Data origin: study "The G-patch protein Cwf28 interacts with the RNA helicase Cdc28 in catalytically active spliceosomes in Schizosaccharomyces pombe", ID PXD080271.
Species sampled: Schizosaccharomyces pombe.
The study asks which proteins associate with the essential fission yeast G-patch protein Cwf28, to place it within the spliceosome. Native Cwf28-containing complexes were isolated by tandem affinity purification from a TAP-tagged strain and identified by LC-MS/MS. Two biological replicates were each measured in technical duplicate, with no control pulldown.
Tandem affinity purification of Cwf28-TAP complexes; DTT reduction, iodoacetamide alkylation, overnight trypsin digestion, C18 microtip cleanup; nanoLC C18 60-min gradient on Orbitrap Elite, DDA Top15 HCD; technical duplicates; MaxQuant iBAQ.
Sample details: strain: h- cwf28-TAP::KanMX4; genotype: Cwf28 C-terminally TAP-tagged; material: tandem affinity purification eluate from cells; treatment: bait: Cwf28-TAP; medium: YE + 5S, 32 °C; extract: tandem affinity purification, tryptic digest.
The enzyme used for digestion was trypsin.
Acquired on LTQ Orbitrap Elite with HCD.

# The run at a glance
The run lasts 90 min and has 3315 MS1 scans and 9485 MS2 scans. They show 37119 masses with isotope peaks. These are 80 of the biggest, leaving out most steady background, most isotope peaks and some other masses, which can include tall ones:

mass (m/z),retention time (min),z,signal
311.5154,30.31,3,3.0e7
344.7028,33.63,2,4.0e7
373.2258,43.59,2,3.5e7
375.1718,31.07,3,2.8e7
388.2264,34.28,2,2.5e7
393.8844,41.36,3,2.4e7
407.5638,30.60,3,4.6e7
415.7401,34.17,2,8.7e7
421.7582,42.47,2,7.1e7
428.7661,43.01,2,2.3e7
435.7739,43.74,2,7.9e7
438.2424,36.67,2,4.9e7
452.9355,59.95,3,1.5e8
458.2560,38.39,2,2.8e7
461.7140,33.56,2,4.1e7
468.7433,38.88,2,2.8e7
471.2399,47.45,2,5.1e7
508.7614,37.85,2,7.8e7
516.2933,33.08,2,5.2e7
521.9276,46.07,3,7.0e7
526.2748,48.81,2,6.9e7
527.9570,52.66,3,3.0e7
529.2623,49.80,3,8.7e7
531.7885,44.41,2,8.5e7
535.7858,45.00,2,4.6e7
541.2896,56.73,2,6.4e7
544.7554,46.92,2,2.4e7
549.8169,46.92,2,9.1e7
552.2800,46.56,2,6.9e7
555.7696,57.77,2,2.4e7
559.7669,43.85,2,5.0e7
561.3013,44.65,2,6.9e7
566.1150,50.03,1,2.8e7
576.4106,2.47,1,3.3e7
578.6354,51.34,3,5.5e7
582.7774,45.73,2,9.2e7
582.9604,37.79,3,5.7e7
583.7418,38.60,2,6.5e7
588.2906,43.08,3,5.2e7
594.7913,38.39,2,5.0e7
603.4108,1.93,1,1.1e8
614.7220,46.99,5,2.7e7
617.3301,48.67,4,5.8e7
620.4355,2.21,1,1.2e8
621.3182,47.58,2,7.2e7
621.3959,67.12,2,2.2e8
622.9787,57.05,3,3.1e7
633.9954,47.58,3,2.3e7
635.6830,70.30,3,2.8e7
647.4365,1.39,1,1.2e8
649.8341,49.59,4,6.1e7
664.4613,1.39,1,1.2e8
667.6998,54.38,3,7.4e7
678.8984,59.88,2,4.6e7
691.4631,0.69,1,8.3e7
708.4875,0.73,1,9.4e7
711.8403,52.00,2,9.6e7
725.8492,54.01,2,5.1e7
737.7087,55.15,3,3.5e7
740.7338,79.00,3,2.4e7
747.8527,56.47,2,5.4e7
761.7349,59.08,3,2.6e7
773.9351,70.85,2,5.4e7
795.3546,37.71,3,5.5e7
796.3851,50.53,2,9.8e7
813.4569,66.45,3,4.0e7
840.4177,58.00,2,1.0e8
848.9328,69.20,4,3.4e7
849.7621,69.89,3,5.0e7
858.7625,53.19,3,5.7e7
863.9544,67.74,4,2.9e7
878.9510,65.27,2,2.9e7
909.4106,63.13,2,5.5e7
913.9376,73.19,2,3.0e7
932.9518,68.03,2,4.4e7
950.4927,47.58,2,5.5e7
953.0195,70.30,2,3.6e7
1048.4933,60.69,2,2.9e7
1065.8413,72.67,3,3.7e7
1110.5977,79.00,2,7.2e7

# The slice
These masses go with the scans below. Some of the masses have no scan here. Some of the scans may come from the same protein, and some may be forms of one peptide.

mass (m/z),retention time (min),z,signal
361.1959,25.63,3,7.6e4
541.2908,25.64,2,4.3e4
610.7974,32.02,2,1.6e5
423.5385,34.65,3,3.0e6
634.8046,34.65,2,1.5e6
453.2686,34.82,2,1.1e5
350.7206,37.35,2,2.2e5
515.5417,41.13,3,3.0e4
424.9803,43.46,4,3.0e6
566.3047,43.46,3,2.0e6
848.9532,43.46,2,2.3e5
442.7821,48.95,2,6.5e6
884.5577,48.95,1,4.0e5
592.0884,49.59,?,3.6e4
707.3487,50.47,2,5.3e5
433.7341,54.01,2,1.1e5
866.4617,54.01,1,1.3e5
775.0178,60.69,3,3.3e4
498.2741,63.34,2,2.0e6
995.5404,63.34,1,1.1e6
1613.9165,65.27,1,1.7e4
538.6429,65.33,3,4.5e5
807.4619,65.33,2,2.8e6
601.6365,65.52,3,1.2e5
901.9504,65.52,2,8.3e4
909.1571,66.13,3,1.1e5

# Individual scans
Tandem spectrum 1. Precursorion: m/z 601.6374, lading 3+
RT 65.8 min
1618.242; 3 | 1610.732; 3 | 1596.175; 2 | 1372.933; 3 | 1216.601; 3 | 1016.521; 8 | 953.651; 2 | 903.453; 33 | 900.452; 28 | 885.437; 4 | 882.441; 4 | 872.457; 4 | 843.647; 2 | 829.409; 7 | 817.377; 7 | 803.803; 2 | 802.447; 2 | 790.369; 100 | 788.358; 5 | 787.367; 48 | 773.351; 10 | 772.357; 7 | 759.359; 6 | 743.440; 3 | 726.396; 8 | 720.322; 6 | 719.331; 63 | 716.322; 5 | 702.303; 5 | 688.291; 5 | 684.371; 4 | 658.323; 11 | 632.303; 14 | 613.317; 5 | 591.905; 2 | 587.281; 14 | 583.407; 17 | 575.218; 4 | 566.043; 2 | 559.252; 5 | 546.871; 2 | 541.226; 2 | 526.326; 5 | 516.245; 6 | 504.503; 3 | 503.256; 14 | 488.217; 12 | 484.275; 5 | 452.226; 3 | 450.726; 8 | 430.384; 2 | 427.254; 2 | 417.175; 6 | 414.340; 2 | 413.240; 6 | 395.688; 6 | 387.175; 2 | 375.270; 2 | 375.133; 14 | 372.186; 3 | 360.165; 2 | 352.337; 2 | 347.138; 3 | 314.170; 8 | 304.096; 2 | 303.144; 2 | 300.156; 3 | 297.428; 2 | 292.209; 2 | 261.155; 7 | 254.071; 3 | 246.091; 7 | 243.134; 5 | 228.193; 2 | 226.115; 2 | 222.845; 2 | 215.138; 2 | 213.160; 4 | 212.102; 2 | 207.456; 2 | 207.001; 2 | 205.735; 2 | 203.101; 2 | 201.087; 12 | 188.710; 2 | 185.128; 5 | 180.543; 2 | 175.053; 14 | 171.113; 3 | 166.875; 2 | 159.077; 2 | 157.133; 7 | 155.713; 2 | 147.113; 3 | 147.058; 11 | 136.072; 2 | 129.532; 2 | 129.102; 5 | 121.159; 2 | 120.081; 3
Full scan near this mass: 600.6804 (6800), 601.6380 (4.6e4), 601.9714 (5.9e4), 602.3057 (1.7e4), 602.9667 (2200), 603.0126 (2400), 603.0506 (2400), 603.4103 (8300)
Ion assignments:
| m/z | ion |
|---|---|
| 147.113 | y1 +K |
| 261.155 | y2 +N |
| 503.256 | y4 +NQ |
| 632.303 | y5 +E |
| 719.331 | y6 +S |
| 360.165 | y6^2 |
| 790.369 | y7 +A |
| 395.688 | y7^2 |
| 903.453 | y8 +I |
| 452.226 | y8^2 |
| 175.053 | b2 +AC |
| 246.091 | b3 +A |
| 375.133 | b4 +E |
| 488.217 | b5 +I |
| 587.281 | b6 +V |
| 658.323 | b7 +A |
| 787.367 | b8 +E |
| 900.452 | b9 +L |
| 129.102 | y1-H2O |
| 372.186 | y3-NH3 |
| 702.303 | y6-NH3 |
| 772.357 | y7-H2O |
| 387.175 | y7-NH3^2 |
| 885.437 | y8-H2O |
| 882.441 | b9-H2O |
| 147.058 | a2 |
| 347.138 | a4 |
| 872.457 | a9 |
| 157.133 | internal IA-CO |
| 159.077 | internal AS |
| 171.113 | internal VA |
| 185.128 | internal IA |
| 201.087 | internal AE |
| 213.160 | internal IV |
| 215.138 | internal EI-CO |
| 243.134 | internal EI |
| 300.156 | internal VAE |
| 304.096 | internal CAE |
| 314.170 | internal AEI |
| 413.240 | internal AEIV |
| 427.254 | internal AELI |
Putative peptide: ACAEIVAELIASENQNK - secure, 99%

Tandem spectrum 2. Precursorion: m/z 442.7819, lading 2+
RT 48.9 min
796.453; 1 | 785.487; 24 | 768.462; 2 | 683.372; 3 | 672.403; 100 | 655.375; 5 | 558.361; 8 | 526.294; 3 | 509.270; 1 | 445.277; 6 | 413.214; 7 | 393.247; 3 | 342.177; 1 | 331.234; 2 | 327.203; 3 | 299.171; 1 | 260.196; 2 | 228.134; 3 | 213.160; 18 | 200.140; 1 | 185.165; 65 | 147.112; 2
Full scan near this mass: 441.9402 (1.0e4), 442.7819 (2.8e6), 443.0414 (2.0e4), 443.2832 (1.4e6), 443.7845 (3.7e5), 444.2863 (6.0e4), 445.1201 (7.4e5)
Ion assignments:
| m/z | ion |
|---|---|
| 147.112 | y1 +K |
| 260.196 | y2 +L |
| 331.234 | y3 +A |
| 445.277 | y4 +N |
| 558.361 | y5 +L |
| 672.403 | y6 +N |
| 785.487 | y7 +I |
| 393.247 | y7^2 |
| 213.160 | b2 +VI |
| 327.203 | b3 +N |
| 655.375 | y6-NH3 |
| 768.462 | y7-NH3 |
| 185.165 | a2 |
| 200.140 | internal IN-CO |
| 228.134 | internal IN |
| 299.171 | internal LNA |
| 342.177 | internal NLN |
| 413.214 | internal NLNA |
Putative peptide: VINLNALK - secure, 99%

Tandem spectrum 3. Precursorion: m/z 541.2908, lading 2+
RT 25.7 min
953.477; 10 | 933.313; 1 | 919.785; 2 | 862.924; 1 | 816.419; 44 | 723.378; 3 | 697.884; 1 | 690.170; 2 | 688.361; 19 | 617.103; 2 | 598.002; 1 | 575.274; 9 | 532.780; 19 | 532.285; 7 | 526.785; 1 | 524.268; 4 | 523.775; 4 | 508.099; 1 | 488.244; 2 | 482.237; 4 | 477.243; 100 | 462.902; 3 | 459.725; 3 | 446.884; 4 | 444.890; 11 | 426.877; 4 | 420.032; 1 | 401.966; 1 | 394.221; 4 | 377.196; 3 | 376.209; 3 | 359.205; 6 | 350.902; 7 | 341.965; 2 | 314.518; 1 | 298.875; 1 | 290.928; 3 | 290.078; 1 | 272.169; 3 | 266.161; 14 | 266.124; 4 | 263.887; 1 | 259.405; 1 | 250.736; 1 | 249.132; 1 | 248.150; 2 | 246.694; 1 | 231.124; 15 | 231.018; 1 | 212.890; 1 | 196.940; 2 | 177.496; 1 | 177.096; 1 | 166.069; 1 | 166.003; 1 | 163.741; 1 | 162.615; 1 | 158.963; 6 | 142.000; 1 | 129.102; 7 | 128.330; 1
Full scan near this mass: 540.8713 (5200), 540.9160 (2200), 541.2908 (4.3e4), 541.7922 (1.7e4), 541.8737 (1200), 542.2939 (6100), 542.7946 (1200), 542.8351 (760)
Ion assignments:
| m/z | ion |
|---|---|
| 272.169 | y2 +PR |
| 359.205 | y3 +S |
| 488.244 | y4 +E |
| 575.274 | y5 +S |
| 688.361 | y6 +L |
| 816.419 | y7 +Q |
| 953.477 | y8 +H |
| 477.243 | y8^2 |
| 266.161 | b2 +KH |
| 394.221 | b3 +Q |
| 723.378 | b6 +LSE |
| 248.150 | b2-H2O |
| 249.132 | b2-NH3 |
| 376.209 | b3-H2O |
| 377.196 | b3-NH3 |
| 532.285 | p-H2O^2 |
| 532.780 | p-NH3^2 |
| 266.124 | internal HQ |
Putative peptide: KHQLSESPR - secure, 99%

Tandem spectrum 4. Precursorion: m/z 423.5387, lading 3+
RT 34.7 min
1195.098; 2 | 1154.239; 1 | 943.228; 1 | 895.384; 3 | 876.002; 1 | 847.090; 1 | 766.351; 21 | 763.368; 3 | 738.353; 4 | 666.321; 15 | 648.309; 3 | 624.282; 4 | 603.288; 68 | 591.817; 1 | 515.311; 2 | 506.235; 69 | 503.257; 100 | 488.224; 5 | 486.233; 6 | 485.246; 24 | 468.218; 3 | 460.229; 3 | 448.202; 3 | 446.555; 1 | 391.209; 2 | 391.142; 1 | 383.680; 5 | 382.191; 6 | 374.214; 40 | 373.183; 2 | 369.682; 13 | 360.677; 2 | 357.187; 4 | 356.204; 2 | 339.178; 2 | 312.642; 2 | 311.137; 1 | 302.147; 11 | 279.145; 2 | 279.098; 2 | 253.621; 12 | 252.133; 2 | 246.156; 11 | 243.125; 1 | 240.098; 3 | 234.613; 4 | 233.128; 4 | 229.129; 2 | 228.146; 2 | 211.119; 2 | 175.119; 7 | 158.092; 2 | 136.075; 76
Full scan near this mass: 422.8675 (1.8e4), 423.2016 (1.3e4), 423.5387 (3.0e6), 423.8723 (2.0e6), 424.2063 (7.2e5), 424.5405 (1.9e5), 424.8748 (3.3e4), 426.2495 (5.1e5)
Ion assignments:
| m/z | ion |
|---|---|
| 175.119 | y1 +R |
| 246.156 | y2 +A |
| 374.214 | y3 +Q |
| 503.257 | y4 +E |
| 252.133 | y4^2 |
| 666.321 | y5 +Y |
| 763.368 | y6 +P |
| 382.191 | y6^2 |
| 228.146 | b2 +AR |
| 391.209 | b3 +Y |
| 506.235 | b4 +D |
| 253.621 | b4^2 |
| 603.288 | b5 +P |
| 302.147 | b5^2 |
| 766.351 | b6 +Y |
| 383.680 | b6^2 |
| 448.202 | b7^2 +E |
| 158.092 | y1-NH3 |
| 229.129 | y2-NH3 |
| 356.204 | y3-H2O |
| 357.187 | y3-NH3 |
| 485.246 | y4-H2O |
| 486.233 | y4-NH3 |
| 243.125 | y4-H2O^2 |
| 648.309 | y5-H2O |
| 373.183 | y6-H2O^2 |
| 211.119 | b2-NH3 |
| 488.224 | b4-H2O |
| 738.353 | a6 |
| 279.098 | internal YD |
| 136.075 | imm(Y) |
Putative peptide: ARYDPYEQAR - secure, 99%

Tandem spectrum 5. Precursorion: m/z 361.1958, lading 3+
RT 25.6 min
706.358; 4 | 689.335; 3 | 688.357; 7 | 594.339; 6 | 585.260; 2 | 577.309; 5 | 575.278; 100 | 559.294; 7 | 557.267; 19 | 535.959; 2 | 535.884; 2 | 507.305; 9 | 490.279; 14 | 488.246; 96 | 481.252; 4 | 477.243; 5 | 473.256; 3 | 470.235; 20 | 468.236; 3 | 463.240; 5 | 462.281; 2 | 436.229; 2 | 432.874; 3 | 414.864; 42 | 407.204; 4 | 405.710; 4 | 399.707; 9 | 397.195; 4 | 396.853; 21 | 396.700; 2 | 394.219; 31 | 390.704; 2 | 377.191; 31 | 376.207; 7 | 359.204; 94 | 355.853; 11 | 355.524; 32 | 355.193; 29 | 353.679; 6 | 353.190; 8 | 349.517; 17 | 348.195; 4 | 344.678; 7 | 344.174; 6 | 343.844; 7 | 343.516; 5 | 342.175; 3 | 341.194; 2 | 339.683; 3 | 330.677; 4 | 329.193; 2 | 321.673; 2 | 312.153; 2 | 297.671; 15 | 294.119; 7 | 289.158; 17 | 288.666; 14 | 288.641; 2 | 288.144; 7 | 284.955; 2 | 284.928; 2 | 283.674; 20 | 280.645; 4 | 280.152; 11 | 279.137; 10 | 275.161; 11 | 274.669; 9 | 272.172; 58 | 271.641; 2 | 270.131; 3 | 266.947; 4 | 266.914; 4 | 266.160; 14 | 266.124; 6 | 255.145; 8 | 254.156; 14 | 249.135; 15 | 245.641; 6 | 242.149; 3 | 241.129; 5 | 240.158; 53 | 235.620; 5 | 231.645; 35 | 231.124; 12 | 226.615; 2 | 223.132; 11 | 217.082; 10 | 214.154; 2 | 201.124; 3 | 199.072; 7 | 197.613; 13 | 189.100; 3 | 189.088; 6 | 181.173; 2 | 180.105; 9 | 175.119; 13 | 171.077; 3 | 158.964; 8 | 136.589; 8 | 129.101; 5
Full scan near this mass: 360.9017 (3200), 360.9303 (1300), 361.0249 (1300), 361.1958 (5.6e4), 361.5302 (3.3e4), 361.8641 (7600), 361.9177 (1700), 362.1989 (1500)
The same neutral mass as scan 3, at another charge and at about the same time. Recurring here: that scan's b2, b3, y2, y3, y4, y5, y6 and y8^2.
Ion assignments:
| m/z | ion |
|---|---|
| 175.119 | y1 +R |
| 272.172 | y2 +P |
| 136.589 | y2^2 |
| 359.204 | y3 +S |
| 180.105 | y3^2 |
| 488.246 | y4 +E |
| 575.278 | y5 +S |
| 288.144 | y5^2 |
| 688.357 | y6 +L |
| 477.243 | y8^2 +HQ |
| 266.160 | b2 +KH |
| 394.219 | b3 +Q |
| 197.613 | b3^2 |
| 507.305 | b4 +L |
| 254.156 | b4^2 |
| 594.339 | b5 +S |
| 297.671 | b5^2 |
| 405.710 | b7^2 +ES |
| 255.145 | y2-NH3 |
| 341.194 | y3-H2O |
| 342.175 | y3-NH3 |
| 470.235 | y4-H2O |
| 235.620 | y4-H2O^2 |
| 557.267 | y5-H2O |
| 279.137 | y5-H2O^2 |
| 399.707 | y7-H2O^2 |
| 468.236 | y8-H2O^2 |
| 249.135 | b2-NH3 |
| 376.207 | b3-H2O |
| 377.191 | b3-NH3 |
| 189.100 | b3-NH3^2 |
| 490.279 | b4-NH3 |
| 245.641 | b4-NH3^2 |
| 577.309 | b5-NH3 |
| 288.666 | b5-H2O^2 |
| 289.158 | b5-NH3^2 |
| 706.358 | b6-NH3 |
| 353.190 | b6-H2O^2 |
| 353.679 | b6-NH3^2 |
| 396.700 | b7-H2O^2 |
| 397.195 | b7-NH3^2 |
| 355.193 | p-H2O^3 |
| 355.524 | p-NH3^3 |
| 189.088 | internal SE-CO |
| 199.072 | internal SE-H2O |
| 201.124 | internal LS |
| 214.154 | internal QL-CO |
| 217.082 | internal SE |
| 242.149 | internal QL |
| 266.124 | internal HQ |
Putative peptide: KHQLSESPR - secure, 99%

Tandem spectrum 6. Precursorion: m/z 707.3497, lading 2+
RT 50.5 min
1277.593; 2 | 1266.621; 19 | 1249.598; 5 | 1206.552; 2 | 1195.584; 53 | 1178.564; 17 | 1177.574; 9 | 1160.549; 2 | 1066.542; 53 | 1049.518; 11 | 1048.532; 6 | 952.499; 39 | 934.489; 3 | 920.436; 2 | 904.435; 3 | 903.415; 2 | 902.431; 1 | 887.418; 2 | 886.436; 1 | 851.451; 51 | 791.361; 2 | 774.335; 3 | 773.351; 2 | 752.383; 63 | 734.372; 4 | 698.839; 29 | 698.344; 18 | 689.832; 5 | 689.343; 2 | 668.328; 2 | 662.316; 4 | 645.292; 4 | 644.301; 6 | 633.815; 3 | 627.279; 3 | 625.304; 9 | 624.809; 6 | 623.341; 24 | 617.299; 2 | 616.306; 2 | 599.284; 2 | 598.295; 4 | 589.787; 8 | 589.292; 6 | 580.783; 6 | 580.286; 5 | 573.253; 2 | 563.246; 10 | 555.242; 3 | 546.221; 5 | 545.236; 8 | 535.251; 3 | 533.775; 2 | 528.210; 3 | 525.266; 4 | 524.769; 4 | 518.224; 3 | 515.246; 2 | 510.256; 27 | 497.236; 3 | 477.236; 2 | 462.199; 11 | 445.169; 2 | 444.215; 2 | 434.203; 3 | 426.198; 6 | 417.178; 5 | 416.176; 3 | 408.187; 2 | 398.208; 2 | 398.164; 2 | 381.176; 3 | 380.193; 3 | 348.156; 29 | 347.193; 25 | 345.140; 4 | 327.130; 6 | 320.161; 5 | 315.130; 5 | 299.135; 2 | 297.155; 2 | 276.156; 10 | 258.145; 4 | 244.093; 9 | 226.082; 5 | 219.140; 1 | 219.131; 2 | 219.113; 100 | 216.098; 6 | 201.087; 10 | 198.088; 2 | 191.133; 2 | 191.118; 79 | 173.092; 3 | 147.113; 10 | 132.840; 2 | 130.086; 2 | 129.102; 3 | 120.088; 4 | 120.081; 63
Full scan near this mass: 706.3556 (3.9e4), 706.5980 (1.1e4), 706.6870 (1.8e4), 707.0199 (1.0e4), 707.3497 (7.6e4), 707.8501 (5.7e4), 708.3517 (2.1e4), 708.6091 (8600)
Ion assignments:
| m/z | ion |
|---|---|
| 147.113 | y1 +K |
| 276.156 | y2 +E |
| 347.193 | y3 +A |
| 510.256 | y4 +Y |
| 623.341 | y5 +L |
| 752.383 | y6 +E |
| 851.451 | y7 +V |
| 952.499 | y8 +T |
| 1066.542 | y9 +N |
| 533.775 | y9^2 |
| 1195.584 | y10 +E |
| 598.295 | y10^2 |
| 1266.621 | y11 +A |
| 633.815 | y11^2 |
| 219.113 | b2 +FA |
| 348.156 | b3 +E |
| 462.199 | b4 +N |
| 563.246 | b5 +T |
| 662.316 | b6 +V |
| 791.361 | b7 +E |
| 904.435 | b8 +L |
| 129.102 | y1-H2O |
| 130.086 | y1-NH3 |
| 258.145 | y2-H2O |
| 734.372 | y6-H2O |
| 934.489 | y8-H2O |
| 1048.532 | y9-H2O |
| 1049.518 | y9-NH3 |
| 524.769 | y9-H2O^2 |
| 525.266 | y9-NH3^2 |
| 1177.574 | y10-H2O |
| 1178.564 | y10-NH3 |
| 589.292 | y10-H2O^2 |
| 589.787 | y10-NH3^2 |
| 624.809 | y11-H2O^2 |
| 625.304 | y11-NH3^2 |
| 445.169 | b4-NH3 |
| 545.236 | b5-H2O |
| 546.221 | b5-NH3 |
| 644.301 | b6-H2O |
| 645.292 | b6-NH3 |
| 773.351 | b7-H2O |
| 774.335 | b7-NH3 |
| 886.436 | b8-H2O |
| 887.418 | b8-NH3 |
| 191.118 | a2 |
| 320.161 | a3 |
| 434.203 | a4 |
| 535.251 | a5 |
| 698.344 | p-H2O^2 |
| 698.839 | p-NH3^2 |
| 173.092 | internal AE-CO |
| 198.088 | internal NT-H2O |
| 201.087 | internal AE |
| 216.098 | internal NT |
| 226.082 | internal EN-H2O |
| 244.093 | internal EN |
| 315.130 | internal AEN |
| 327.130 | internal ENT-H2O |
| 345.140 | internal ENT |
| 416.176 | internal AENT |
| 477.236 | internal ELYA |
| 120.081 | imm(F) |
Putative peptide: FAENTVELYAEK - secure, 99%

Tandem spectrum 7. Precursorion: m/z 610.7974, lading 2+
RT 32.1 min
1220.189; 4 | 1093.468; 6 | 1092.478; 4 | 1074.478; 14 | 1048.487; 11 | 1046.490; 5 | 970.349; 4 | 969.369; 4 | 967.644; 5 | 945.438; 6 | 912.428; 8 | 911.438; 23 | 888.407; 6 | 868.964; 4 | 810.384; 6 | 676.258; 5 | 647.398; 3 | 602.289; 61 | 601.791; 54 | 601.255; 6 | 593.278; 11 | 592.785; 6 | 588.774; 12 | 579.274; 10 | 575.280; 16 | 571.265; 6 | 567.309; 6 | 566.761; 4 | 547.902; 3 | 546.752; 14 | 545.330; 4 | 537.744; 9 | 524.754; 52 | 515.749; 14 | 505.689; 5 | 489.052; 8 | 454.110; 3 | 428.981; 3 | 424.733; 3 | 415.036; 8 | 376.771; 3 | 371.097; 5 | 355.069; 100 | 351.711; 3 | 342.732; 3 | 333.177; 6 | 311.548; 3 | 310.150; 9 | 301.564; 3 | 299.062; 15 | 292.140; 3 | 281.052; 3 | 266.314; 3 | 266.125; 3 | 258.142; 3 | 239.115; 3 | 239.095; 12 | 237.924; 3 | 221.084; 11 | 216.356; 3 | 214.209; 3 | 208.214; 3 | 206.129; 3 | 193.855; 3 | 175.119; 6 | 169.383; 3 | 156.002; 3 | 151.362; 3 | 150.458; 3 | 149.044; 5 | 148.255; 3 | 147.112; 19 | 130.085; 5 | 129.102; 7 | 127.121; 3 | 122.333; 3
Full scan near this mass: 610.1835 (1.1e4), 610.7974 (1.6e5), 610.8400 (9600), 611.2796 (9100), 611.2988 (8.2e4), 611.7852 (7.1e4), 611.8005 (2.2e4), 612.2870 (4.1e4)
Ion assignments:
| m/z | ion |
|---|---|
| 147.112 | y1 +K |
| 333.177 | y3 +GE |
| 545.330 | y5 +VL |
| 810.384 | y7 +QD(na) |
| 911.438 | y8 +T |
| 1048.487 | y9 +H |
| 524.754 | y9^2 |
| 575.280 | y10^2 +T |
| 310.150 | b3 +ATH |
| 676.258 | b6 +TQD(na) |
| 888.407 | b8 +VL |
| 945.438 | b9 +G |
| 1074.478 | b10 +E |
| 537.744 | b10^2 |
| 129.102 | y1-H2O |
| 130.085 | y1-NH3 |
| 258.142 | y2-H2O |
| 515.749 | y9-H2O^2 |
| 566.761 | y10-NH3^2 |
| 292.140 | b3-H2O |
| 1046.490 | a10 |
| 601.791 | p-H2O^2 |
| 602.289 | p-NH3^2 |
| 239.115 | internal TH |
Putative peptide: ATHTQDVLGEK with a sodium ion in place of a proton (+21.982 Da) (unlocalised) - probable, 90%

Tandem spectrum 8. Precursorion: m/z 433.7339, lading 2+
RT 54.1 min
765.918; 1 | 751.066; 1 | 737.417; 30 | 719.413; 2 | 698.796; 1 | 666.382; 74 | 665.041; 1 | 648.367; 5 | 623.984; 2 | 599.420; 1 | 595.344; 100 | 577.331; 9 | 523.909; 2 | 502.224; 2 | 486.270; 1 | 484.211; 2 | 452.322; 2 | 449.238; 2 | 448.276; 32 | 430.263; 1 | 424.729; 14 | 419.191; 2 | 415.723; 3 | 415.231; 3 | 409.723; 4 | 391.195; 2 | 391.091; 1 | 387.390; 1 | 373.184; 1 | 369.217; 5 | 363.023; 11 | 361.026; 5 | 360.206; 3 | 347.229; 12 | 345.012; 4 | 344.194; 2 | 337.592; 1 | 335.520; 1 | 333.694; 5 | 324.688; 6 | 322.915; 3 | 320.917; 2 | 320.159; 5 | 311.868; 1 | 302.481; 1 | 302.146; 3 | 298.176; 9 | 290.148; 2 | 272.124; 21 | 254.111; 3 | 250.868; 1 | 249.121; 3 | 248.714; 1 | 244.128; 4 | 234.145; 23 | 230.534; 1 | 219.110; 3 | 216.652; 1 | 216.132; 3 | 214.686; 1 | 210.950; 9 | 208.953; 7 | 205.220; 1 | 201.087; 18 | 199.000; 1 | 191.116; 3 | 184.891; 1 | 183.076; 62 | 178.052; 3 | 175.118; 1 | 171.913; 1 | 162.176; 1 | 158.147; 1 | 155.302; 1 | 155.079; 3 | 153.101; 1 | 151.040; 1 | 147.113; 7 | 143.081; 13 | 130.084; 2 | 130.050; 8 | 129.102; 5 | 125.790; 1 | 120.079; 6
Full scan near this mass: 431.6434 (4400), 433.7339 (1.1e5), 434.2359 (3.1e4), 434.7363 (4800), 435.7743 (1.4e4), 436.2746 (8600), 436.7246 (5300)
Ion assignments:
| m/z | ion |
|---|---|
| 147.113 | y1 +K |
| 234.145 | y2 +S |
| 347.229 | y3 +I |
| 448.276 | y4 +T |
| 595.344 | y5 +F |
| 298.176 | y5^2 |
| 666.382 | y6 +A |
| 333.694 | y6^2 |
| 737.417 | y7 +A |
| 369.217 | y7^2 |
| 130.050 | b1 +(ac)-S |
| 201.087 | b2 +A |
| 272.124 | b3 +A |
| 419.191 | b4 +F |
| 129.102 | y1-H2O |
| 130.084 | y1-NH3 |
| 216.132 | y2-H2O |
| 430.263 | y4-H2O |
| 577.331 | y5-H2O |
| 648.367 | y6-H2O |
| 324.688 | y6-H2O^2 |
| 719.413 | y7-H2O |
| 360.206 | y7-H2O^2 |
| 183.076 | b2-H2O |
| 254.111 | b3-H2O |
| 502.224 | b5-H2O |
| 244.128 | a3 |
| 391.195 | a4 |
| 424.729 | p-H2O^2 |
| 143.081 | internal AA |
| 249.121 | internal FT |
| 290.148 | internal AAF |
| 320.159 | internal AFT |
| 449.238 | internal FTIS |
| 120.079 | imm(F) |
Putative peptide: (ac)-SAAFTISK - secure, 99%

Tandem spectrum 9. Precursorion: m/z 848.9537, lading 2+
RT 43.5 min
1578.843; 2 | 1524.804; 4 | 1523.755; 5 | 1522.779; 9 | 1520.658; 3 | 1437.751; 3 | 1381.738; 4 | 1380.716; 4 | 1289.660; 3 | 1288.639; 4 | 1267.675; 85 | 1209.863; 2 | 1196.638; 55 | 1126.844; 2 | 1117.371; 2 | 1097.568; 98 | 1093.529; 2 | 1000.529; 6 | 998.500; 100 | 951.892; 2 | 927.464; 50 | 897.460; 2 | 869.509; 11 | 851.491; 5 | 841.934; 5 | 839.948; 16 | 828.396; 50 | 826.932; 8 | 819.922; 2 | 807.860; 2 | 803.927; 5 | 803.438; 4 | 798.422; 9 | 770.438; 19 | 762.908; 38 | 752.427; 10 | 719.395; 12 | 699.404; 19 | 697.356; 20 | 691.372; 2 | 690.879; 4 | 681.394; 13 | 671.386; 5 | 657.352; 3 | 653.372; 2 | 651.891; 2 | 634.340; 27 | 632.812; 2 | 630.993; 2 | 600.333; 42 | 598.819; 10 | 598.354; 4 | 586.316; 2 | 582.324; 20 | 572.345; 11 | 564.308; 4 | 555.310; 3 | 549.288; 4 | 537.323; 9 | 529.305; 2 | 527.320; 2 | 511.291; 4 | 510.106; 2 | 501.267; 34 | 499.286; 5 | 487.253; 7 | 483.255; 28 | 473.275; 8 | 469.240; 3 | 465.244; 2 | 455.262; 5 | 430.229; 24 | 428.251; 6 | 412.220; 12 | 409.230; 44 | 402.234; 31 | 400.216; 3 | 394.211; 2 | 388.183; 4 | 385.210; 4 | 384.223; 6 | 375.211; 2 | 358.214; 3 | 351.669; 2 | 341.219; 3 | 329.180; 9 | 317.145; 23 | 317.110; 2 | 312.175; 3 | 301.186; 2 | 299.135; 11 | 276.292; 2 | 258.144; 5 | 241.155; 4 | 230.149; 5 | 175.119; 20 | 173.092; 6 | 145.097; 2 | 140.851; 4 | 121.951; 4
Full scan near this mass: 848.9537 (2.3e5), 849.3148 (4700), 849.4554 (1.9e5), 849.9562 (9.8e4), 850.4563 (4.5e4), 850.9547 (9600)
Ion assignments:
| m/z | ion |
|---|---|
| 175.119 | y1 +R |
| 312.175 | y2 +H |
| 409.230 | y3 +P |
| 537.323 | y4 +K |
| 697.356 | y5 +C(cam) |
| 828.396 | y6 +M |
| 927.464 | y7 +V |
| 998.500 | y8 +A |
| 1097.568 | y9 +V |
| 549.288 | y9^2 |
| 1196.638 | y10 +V |
| 598.819 | y10^2 |
| 1267.675 | y11 +A |
| 634.340 | y11^2 |
| 690.879 | y12^2 +I |
| 719.395 | y13^2 +G |
| 1524.804 | y14 +S |
| 762.908 | y14^2 |
| 798.422 | y15^2 +A |
| 173.092 | b2 +TA |
| 317.145 | b4 +SG |
| 430.229 | b5 +I |
| 501.267 | b6 +A |
| 600.333 | b7 +V |
| 699.404 | b8 +V |
| 770.438 | b9 +A |
| 869.509 | b10 +V |
| 1522.779 | b15 |
| 299.135 | b4-H2O |
| 412.220 | b5-H2O |
| 483.255 | b6-H2O |
| 582.324 | b7-H2O |
| 681.394 | b8-H2O |
| 752.427 | b9-H2O |
| 851.491 | b10-H2O |
| 145.097 | a2 |
| 402.234 | a5 |
| 473.275 | a6 |
| 839.948 | p-H2O^2 |
| 258.144 | internal SGI |
| 329.180 | internal ASGI |
| 341.219 | internal GIAV |
Putative peptide: TASGIAVVAVMC(cam)KPHR - secure, 99%

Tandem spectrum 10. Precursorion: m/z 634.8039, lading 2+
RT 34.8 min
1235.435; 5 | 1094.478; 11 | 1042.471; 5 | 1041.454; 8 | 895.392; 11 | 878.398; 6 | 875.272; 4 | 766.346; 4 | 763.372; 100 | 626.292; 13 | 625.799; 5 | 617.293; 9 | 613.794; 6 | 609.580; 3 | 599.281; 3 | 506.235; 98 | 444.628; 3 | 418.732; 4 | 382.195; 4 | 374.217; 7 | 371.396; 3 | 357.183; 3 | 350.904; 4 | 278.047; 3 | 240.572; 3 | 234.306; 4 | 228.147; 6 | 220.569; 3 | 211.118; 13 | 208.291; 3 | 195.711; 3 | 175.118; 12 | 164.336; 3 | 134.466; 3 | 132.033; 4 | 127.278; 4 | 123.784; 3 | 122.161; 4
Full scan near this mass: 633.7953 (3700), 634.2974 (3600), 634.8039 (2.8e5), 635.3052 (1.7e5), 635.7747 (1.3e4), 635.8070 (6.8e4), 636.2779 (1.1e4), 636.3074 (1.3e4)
Same neutral mass as scan 4, in a different charge state and at about the same time. Recurring here: that scan's b2, b4, b6, y1, y3, y6 and y6^2.
Ion assignments:
| m/z | ion |
|---|---|
| 175.118 | y1 +R |
| 374.217 | y3 +QA |
| 763.372 | y6 +PYE |
| 382.195 | y6^2 |
| 878.398 | y7 +D |
| 1041.454 | y8 +Y |
| 599.281 | y9^2 +R |
| 228.147 | b2 +AR |
| 506.235 | b4 +YD |
| 766.346 | b6 +PY |
| 895.392 | b7 +E |
| 1094.478 | b9 +QA |
| 357.183 | y3-NH3 |
| 211.118 | b2-NH3 |
| 625.799 | p-H2O^2 |
| 626.292 | p-NH3^2 |
Putative peptide: ARYDPYEQAR - secure, 99%

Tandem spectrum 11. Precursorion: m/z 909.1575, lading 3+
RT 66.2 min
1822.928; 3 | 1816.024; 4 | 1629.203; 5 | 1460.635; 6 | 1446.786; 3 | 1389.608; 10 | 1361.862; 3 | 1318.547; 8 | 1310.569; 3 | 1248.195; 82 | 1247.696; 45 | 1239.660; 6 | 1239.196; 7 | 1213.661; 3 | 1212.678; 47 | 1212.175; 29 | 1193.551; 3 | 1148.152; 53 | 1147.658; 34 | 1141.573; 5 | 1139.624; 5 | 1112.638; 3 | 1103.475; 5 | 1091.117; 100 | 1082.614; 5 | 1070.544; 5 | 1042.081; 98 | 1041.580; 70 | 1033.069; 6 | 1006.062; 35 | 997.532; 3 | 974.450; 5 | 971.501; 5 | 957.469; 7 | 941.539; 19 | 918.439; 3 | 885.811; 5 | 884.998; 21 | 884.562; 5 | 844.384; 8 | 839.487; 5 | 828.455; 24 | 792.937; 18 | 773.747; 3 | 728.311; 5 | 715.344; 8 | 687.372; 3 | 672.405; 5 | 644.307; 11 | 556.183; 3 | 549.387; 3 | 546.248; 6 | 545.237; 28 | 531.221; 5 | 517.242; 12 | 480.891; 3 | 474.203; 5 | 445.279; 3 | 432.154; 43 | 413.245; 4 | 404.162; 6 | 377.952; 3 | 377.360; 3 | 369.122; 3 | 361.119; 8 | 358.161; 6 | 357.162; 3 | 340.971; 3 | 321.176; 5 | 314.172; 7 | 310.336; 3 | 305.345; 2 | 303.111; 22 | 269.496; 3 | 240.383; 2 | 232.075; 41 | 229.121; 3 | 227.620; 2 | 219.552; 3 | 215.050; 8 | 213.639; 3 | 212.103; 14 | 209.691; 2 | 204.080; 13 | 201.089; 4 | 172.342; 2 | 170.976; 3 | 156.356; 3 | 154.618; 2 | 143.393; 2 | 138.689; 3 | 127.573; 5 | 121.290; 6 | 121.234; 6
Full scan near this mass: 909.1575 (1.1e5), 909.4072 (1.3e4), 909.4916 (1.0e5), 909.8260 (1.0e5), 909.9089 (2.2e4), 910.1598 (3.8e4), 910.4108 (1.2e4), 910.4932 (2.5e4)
Ion assignments:
| m/z | ion |
|---|---|
| 445.279 | y4 |
| 672.405 | y6 +NL |
| 884.562 | y8 +VI |
| 792.937 | y14^2 |
| 828.455 | y15^2 +A |
| 884.998 | y16^2 +I |
| 941.539 | y17^2 +L |
| 1006.062 | y18^2 +E |
| 1041.580 | y19^2 +A |
| 1091.117 | y20^2 +V |
| 1147.658 | y21^2 +I |
| 1212.175 | y22^2 +E |
| 1247.696 | y23^2 +A |
| 232.075 | b2 +AC(cam) |
| 303.111 | b3 +A |
| 432.154 | b4 +E |
| 545.237 | b5 +I |
| 644.307 | b6 +V |
| 715.344 | b7 +A |
| 844.384 | b8 +E |
| 957.469 | b9 +L |
| 1070.544 | b10 +I |
| 1033.069 | y19-NH3^2 |
| 204.080 | a2 |
| 404.162 | a4 |
| 517.242 | a5 |
| 314.172 | internal AEI |
| 361.119 | internal C(cam)AE |
| 474.203 | internal C(cam)AEI |
| 1042.081 | y19^2+i |
| 1148.152 | y21^2+i |
| 1212.678 | y22^2+i |
| 1248.195 | y23^2+i |
Putative peptide: AC(cam)AEIVAELIASENQNKVINLNALK - secure, 99%

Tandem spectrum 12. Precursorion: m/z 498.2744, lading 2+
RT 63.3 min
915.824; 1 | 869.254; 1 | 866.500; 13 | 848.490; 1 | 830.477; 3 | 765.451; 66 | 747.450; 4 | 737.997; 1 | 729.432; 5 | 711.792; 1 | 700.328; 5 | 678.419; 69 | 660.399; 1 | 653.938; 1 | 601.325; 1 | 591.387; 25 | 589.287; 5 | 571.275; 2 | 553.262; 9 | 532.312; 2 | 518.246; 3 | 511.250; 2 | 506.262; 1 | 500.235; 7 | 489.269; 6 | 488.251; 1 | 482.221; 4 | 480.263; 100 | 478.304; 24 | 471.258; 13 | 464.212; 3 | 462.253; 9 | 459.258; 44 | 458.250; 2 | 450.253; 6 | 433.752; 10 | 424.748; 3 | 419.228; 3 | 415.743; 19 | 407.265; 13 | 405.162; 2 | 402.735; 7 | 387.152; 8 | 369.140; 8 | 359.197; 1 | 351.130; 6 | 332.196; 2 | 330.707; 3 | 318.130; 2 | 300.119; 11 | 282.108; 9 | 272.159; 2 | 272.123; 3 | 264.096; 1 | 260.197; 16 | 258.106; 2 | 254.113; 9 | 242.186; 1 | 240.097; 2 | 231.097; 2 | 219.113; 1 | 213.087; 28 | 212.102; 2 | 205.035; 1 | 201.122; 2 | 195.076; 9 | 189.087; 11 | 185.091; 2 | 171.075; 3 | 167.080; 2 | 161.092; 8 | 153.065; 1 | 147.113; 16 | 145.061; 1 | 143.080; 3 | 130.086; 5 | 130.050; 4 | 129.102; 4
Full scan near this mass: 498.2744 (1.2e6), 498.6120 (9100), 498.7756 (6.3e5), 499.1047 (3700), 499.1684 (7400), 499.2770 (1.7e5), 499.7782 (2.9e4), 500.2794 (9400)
Ion assignments:
| m/z | ion |
|---|---|
| 147.113 | y1 +K |
| 260.197 | y2 +L |
| 407.265 | y3 +F |
| 478.304 | y4 +A |
| 591.387 | y5 +L |
| 678.419 | y6 +S |
| 765.451 | y7 +S |
| 866.500 | y8 +T |
| 433.752 | y8^2 |
| 130.050 | b1 +(ac)-S |
| 231.097 | b2 +T |
| 318.130 | b3 +S |
| 405.162 | b4 +S |
| 518.246 | b5 +L |
| 589.287 | b6 +A |
| 129.102 | y1-H2O |
| 130.086 | y1-NH3 |
| 242.186 | y2-H2O |
| 330.707 | y6-H2O^2 |
| 848.490 | y8-H2O |
| 424.748 | y8-H2O^2 |
| 213.087 | b2-H2O |
| 300.119 | b3-H2O |
| 387.152 | b4-H2O |
| 500.235 | b5-H2O |
| 571.275 | b6-H2O |
| 489.269 | p-H2O^2 |
| 161.092 | internal TS-CO |
| 171.075 | internal TS-H2O |
| 189.087 | internal TS |
| 201.122 | internal SL |
| 219.113 | internal AF |
| 272.159 | internal SLA |
| 332.196 | internal LAF |
| 419.228 | internal SLAF |
Putative peptide: (ac)-STSSLAFLK - secure, 99%

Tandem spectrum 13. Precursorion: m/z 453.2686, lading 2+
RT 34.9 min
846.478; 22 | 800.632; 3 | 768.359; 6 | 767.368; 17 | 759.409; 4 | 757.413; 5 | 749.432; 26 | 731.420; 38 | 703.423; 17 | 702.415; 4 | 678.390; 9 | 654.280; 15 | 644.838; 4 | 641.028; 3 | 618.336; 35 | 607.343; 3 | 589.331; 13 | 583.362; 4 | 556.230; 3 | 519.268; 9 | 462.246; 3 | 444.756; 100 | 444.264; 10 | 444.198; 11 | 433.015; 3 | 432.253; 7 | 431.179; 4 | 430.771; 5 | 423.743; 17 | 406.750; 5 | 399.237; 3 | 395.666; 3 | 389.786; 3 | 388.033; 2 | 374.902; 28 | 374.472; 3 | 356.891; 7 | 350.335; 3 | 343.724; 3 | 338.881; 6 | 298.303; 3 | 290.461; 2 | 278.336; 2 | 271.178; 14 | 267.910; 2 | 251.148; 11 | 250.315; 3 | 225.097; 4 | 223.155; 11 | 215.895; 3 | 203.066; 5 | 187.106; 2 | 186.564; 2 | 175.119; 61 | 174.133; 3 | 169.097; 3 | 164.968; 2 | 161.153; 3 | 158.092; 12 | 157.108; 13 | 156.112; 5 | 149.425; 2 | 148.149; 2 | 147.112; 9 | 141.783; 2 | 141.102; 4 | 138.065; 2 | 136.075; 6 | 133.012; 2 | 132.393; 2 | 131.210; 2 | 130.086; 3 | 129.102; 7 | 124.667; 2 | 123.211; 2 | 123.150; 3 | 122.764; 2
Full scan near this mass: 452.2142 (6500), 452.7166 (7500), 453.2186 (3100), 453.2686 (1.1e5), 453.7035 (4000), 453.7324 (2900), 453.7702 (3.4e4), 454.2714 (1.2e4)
Ion assignments:
| m/z | ion |
|---|---|
| 175.119 | y1 +R |
| 678.390 | y6 |
| 749.432 | y7 +A |
| 462.246 | b4 |
| 519.268 | b5 +G |
| 618.336 | b6 +V |
| 731.420 | b7 +L |
| 157.108 | y1-H2O |
| 158.092 | y1-NH3 |
| 271.178 | y2-NH3 |
| 703.423 | a7 |
| 444.264 | p-H2O^2 |
| 444.756 | p-NH3^2 |
| 136.075 | imm(Y) |
Putative peptide: RAAYGVLR - secure, 99%

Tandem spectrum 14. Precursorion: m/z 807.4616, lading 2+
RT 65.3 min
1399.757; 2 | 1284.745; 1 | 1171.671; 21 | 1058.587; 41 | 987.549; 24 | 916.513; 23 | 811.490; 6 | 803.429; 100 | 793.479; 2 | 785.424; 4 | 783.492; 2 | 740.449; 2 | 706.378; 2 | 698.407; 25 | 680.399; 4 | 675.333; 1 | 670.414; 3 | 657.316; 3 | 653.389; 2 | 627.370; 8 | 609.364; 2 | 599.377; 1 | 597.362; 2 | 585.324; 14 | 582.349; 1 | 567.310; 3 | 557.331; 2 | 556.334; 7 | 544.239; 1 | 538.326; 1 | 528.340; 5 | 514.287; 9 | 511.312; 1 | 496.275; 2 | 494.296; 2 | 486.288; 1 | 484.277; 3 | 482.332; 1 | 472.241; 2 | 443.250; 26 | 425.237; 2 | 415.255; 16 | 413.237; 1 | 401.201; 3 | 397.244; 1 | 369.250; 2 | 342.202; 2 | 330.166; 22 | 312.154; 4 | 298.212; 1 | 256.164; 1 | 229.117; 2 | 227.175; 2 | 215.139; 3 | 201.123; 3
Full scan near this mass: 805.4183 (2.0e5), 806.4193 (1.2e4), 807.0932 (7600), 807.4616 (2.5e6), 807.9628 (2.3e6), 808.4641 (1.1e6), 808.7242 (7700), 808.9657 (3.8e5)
Ion assignments:
| m/z | ion |
|---|---|
| 494.296 | y4 |
| 706.378 | y6 +PD |
| 803.429 | y7 +P |
| 916.513 | y8 +I |
| 987.549 | y9 +A |
| 1058.587 | y10 +A |
| 1171.671 | y11 +I |
| 1284.745 | y12 +I |
| 215.139 | b2 +LT |
| 330.166 | b3 +D |
| 443.250 | b4 +I |
| 556.334 | b5 +I |
| 627.370 | b6 +A |
| 698.407 | b7 +A |
| 811.490 | b8 +I |
| 785.424 | y7-H2O |
| 312.154 | b3-H2O |
| 425.237 | b4-H2O |
| 538.326 | b5-H2O |
| 609.364 | b6-H2O |
| 680.399 | b7-H2O |
| 793.479 | b8-H2O |
| 415.255 | a4 |
| 528.340 | a5 |
| 599.377 | a6 |
| 670.414 | a7 |
| 783.492 | a8 |
| 201.123 | internal DI-CO |
| 227.175 | internal II |
| 229.117 | internal DI |
| 256.164 | internal IAA |
| 298.212 | internal IIA |
| 342.202 | internal DII |
| 369.250 | internal IIAA |
| 413.237 | internal DIIA |
| 544.239 | internal PPDAY |
Putative peptide: LTDIIAAIPPDAYLK - secure, 99%

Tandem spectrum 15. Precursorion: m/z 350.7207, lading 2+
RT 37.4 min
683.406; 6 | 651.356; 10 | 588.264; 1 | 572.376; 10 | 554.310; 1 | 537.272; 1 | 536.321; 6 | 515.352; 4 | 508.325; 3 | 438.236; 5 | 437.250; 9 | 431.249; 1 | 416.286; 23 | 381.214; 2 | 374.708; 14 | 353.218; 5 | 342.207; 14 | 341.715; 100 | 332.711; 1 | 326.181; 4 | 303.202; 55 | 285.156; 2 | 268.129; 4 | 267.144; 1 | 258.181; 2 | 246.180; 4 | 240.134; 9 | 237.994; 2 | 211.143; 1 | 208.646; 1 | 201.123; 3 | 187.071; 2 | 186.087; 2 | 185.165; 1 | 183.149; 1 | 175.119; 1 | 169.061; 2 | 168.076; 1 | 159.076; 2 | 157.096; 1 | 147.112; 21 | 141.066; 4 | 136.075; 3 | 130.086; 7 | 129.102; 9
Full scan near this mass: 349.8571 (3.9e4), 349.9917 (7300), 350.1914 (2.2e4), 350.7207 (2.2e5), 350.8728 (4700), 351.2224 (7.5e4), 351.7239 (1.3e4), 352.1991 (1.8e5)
Ion assignments:
| m/z | ion |
|---|---|
| 147.112 | y1 +K |
| 246.180 | y2 +V |
| 303.202 | y3 +G |
| 416.286 | y4 +L |
| 208.646 | y4^2 |
| 515.352 | y5 +V |
| 258.181 | y5^2 |
| 572.376 | y6 +G |
| 186.087 | b2 +QG |
| 285.156 | b3 +V |
| 129.102 | y1-H2O |
| 130.086 | y1-NH3 |
| 168.076 | b2-H2O |
| 169.061 | b2-NH3 |
| 267.144 | b3-H2O |
| 268.129 | b3-NH3 |
| 381.214 | b4-NH3 |
| 437.250 | b5-H2O |
| 438.236 | b5-NH3 |
| 536.321 | b6-H2O |
| 341.715 | p-H2O^2 |
| 342.207 | p-NH3^2 |
| 157.096 | internal GV |
Putative peptide: QGVLGVK - secure, 99%

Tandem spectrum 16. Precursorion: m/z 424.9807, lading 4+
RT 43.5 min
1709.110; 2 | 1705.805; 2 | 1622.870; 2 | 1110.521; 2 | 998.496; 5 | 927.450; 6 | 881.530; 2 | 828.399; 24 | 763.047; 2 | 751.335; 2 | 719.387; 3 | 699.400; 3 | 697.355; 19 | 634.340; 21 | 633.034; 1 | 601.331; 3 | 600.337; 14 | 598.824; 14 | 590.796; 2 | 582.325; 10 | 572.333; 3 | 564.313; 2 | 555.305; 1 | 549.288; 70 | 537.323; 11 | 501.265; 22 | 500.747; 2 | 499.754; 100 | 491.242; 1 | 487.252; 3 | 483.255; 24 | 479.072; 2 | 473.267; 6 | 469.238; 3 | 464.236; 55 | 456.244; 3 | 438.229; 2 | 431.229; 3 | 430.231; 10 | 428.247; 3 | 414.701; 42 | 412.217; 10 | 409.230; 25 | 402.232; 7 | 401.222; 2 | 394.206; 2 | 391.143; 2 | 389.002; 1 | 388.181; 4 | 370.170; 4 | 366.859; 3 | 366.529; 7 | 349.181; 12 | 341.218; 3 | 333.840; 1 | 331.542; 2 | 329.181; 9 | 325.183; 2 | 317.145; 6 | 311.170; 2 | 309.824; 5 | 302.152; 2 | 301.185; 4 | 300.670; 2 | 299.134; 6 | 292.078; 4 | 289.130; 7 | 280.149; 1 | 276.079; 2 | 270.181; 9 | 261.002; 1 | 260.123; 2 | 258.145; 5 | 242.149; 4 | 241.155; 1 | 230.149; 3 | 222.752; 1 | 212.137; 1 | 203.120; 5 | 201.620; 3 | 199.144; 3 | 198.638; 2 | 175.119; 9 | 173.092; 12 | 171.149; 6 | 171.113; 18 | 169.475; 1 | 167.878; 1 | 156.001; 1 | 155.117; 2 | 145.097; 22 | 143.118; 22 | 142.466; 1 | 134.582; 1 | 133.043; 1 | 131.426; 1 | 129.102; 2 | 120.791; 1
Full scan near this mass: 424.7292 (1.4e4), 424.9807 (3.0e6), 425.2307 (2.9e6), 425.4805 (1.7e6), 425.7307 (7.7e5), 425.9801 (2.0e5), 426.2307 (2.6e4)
Same neutral mass as scan 9, at another charge and at about the same time. Recurring here: that scan's y4, y5, y6, y8, y9^2, y10^2, y11^2 and y13^2.
Ion assignments:
| m/z | ion |
|---|---|
| 175.119 | y1 +R |
| 409.230 | y3 +PH |
| 537.323 | y4 +K |
| 697.355 | y5 +C(cam) |
| 349.181 | y5^2 |
| 828.399 | y6 +M |
| 414.701 | y6^2 |
| 464.236 | y7^2 +V |
| 309.824 | y7^3 |
| 998.496 | y8 +A |
| 499.754 | y8^2 |
| 549.288 | y9^2 +V |
| 366.529 | y9^3 |
| 598.824 | y10^2 +V |
| 634.340 | y11^2 +A |
| 719.387 | y13^2 +GI |
| 173.092 | b2 +TA |
| 260.123 | b3 +S |
| 317.145 | b4 +G |
| 430.231 | b5 +I |
| 501.265 | b6 +A |
| 600.337 | b7 +V |
| 699.400 | b8 +V |
| 491.242 | y8-NH3^2 |
| 299.134 | b4-H2O |
| 412.217 | b5-H2O |
| 483.255 | b6-H2O |
| 582.325 | b7-H2O |
| 145.097 | a2 |
| 402.232 | a5 |
| 473.267 | a6 |
| 143.118 | internal GI-CO |
| 171.113 | internal GI |
| 171.149 | internal VV-CO |
| 199.144 | internal VV |
| 242.149 | internal GIA |
| 258.145 | internal SGI |
| 270.181 | internal AVV |
| 289.130 | internal C(cam)K |
| 292.078 | internal MC(cam) |
| 302.152 | internal AVM |
| 329.181 | internal ASGI |
| 341.218 | internal GIAV |
| 391.143 | internal VMC(cam) |
| 401.222 | internal VAVM |
| 133.043 | imm(C(cam)) |
Putative peptide: TASGIAVVAVMC(cam)KPHR - secure, 99%

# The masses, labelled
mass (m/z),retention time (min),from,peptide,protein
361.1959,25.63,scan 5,KHQLSESPR,elp3
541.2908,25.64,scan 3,KHQLSESPR,elp3
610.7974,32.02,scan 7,ATHTQDVLGEK with a sodium ion in place of a proton (+21.982 Da) (unlocalised),rps3
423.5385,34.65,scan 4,ARYDPYEQAR,elp3
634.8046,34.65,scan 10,ARYDPYEQAR,elp3
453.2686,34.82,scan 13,RAAYGVLR,rps3
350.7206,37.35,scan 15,QGVLGVK,rps3
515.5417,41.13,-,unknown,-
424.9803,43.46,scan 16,TASGIAVVAVMC(cam)KPHR,elp3
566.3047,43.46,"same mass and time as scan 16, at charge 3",TASGIAVVAVMC(cam)KPHR,elp3
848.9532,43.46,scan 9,TASGIAVVAVMC(cam)KPHR,elp3
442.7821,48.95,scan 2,VINLNALK,elp3
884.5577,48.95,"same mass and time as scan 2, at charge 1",VINLNALK,elp3
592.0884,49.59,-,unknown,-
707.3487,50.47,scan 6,FAENTVELYAEK,rps3
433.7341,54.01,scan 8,(ac)-SAAFTISK,rps3
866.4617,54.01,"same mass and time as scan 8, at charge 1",(ac)-SAAFTISK,rps3
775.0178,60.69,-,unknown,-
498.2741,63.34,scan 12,(ac)-STSSLAFLK,elp3
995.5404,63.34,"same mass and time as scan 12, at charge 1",(ac)-STSSLAFLK,elp3
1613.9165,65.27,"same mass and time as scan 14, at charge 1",LTDIIAAIPPDAYLK,elp3
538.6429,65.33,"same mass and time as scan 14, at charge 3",LTDIIAAIPPDAYLK,elp3
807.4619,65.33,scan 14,LTDIIAAIPPDAYLK,elp3
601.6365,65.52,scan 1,ACAEIVAELIASENQNK,elp3
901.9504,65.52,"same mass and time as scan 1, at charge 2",ACAEIVAELIASENQNK,elp3
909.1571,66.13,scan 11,AC(cam)AEIVAELIASENQNKVINLNALK,elp3

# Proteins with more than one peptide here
- Scans 1, 2, 3, 4, 5, 9, 10, 11, 12, 14 and 16: 8 peptides of Elongator complex protein 3 (elp3, O14023). These scans cover residues 2-10, 13-37, 43-66, 80-95 and 137-146 of its 544 residues.
- Scans 6, 7, 8, 13 and 15: 5 peptides of Small ribosomal subunit protein uS3 (rps3, O60128). These scans cover residues 2-9, 54-64, 81-92, 119-126 and 181-187 of its 249 residues.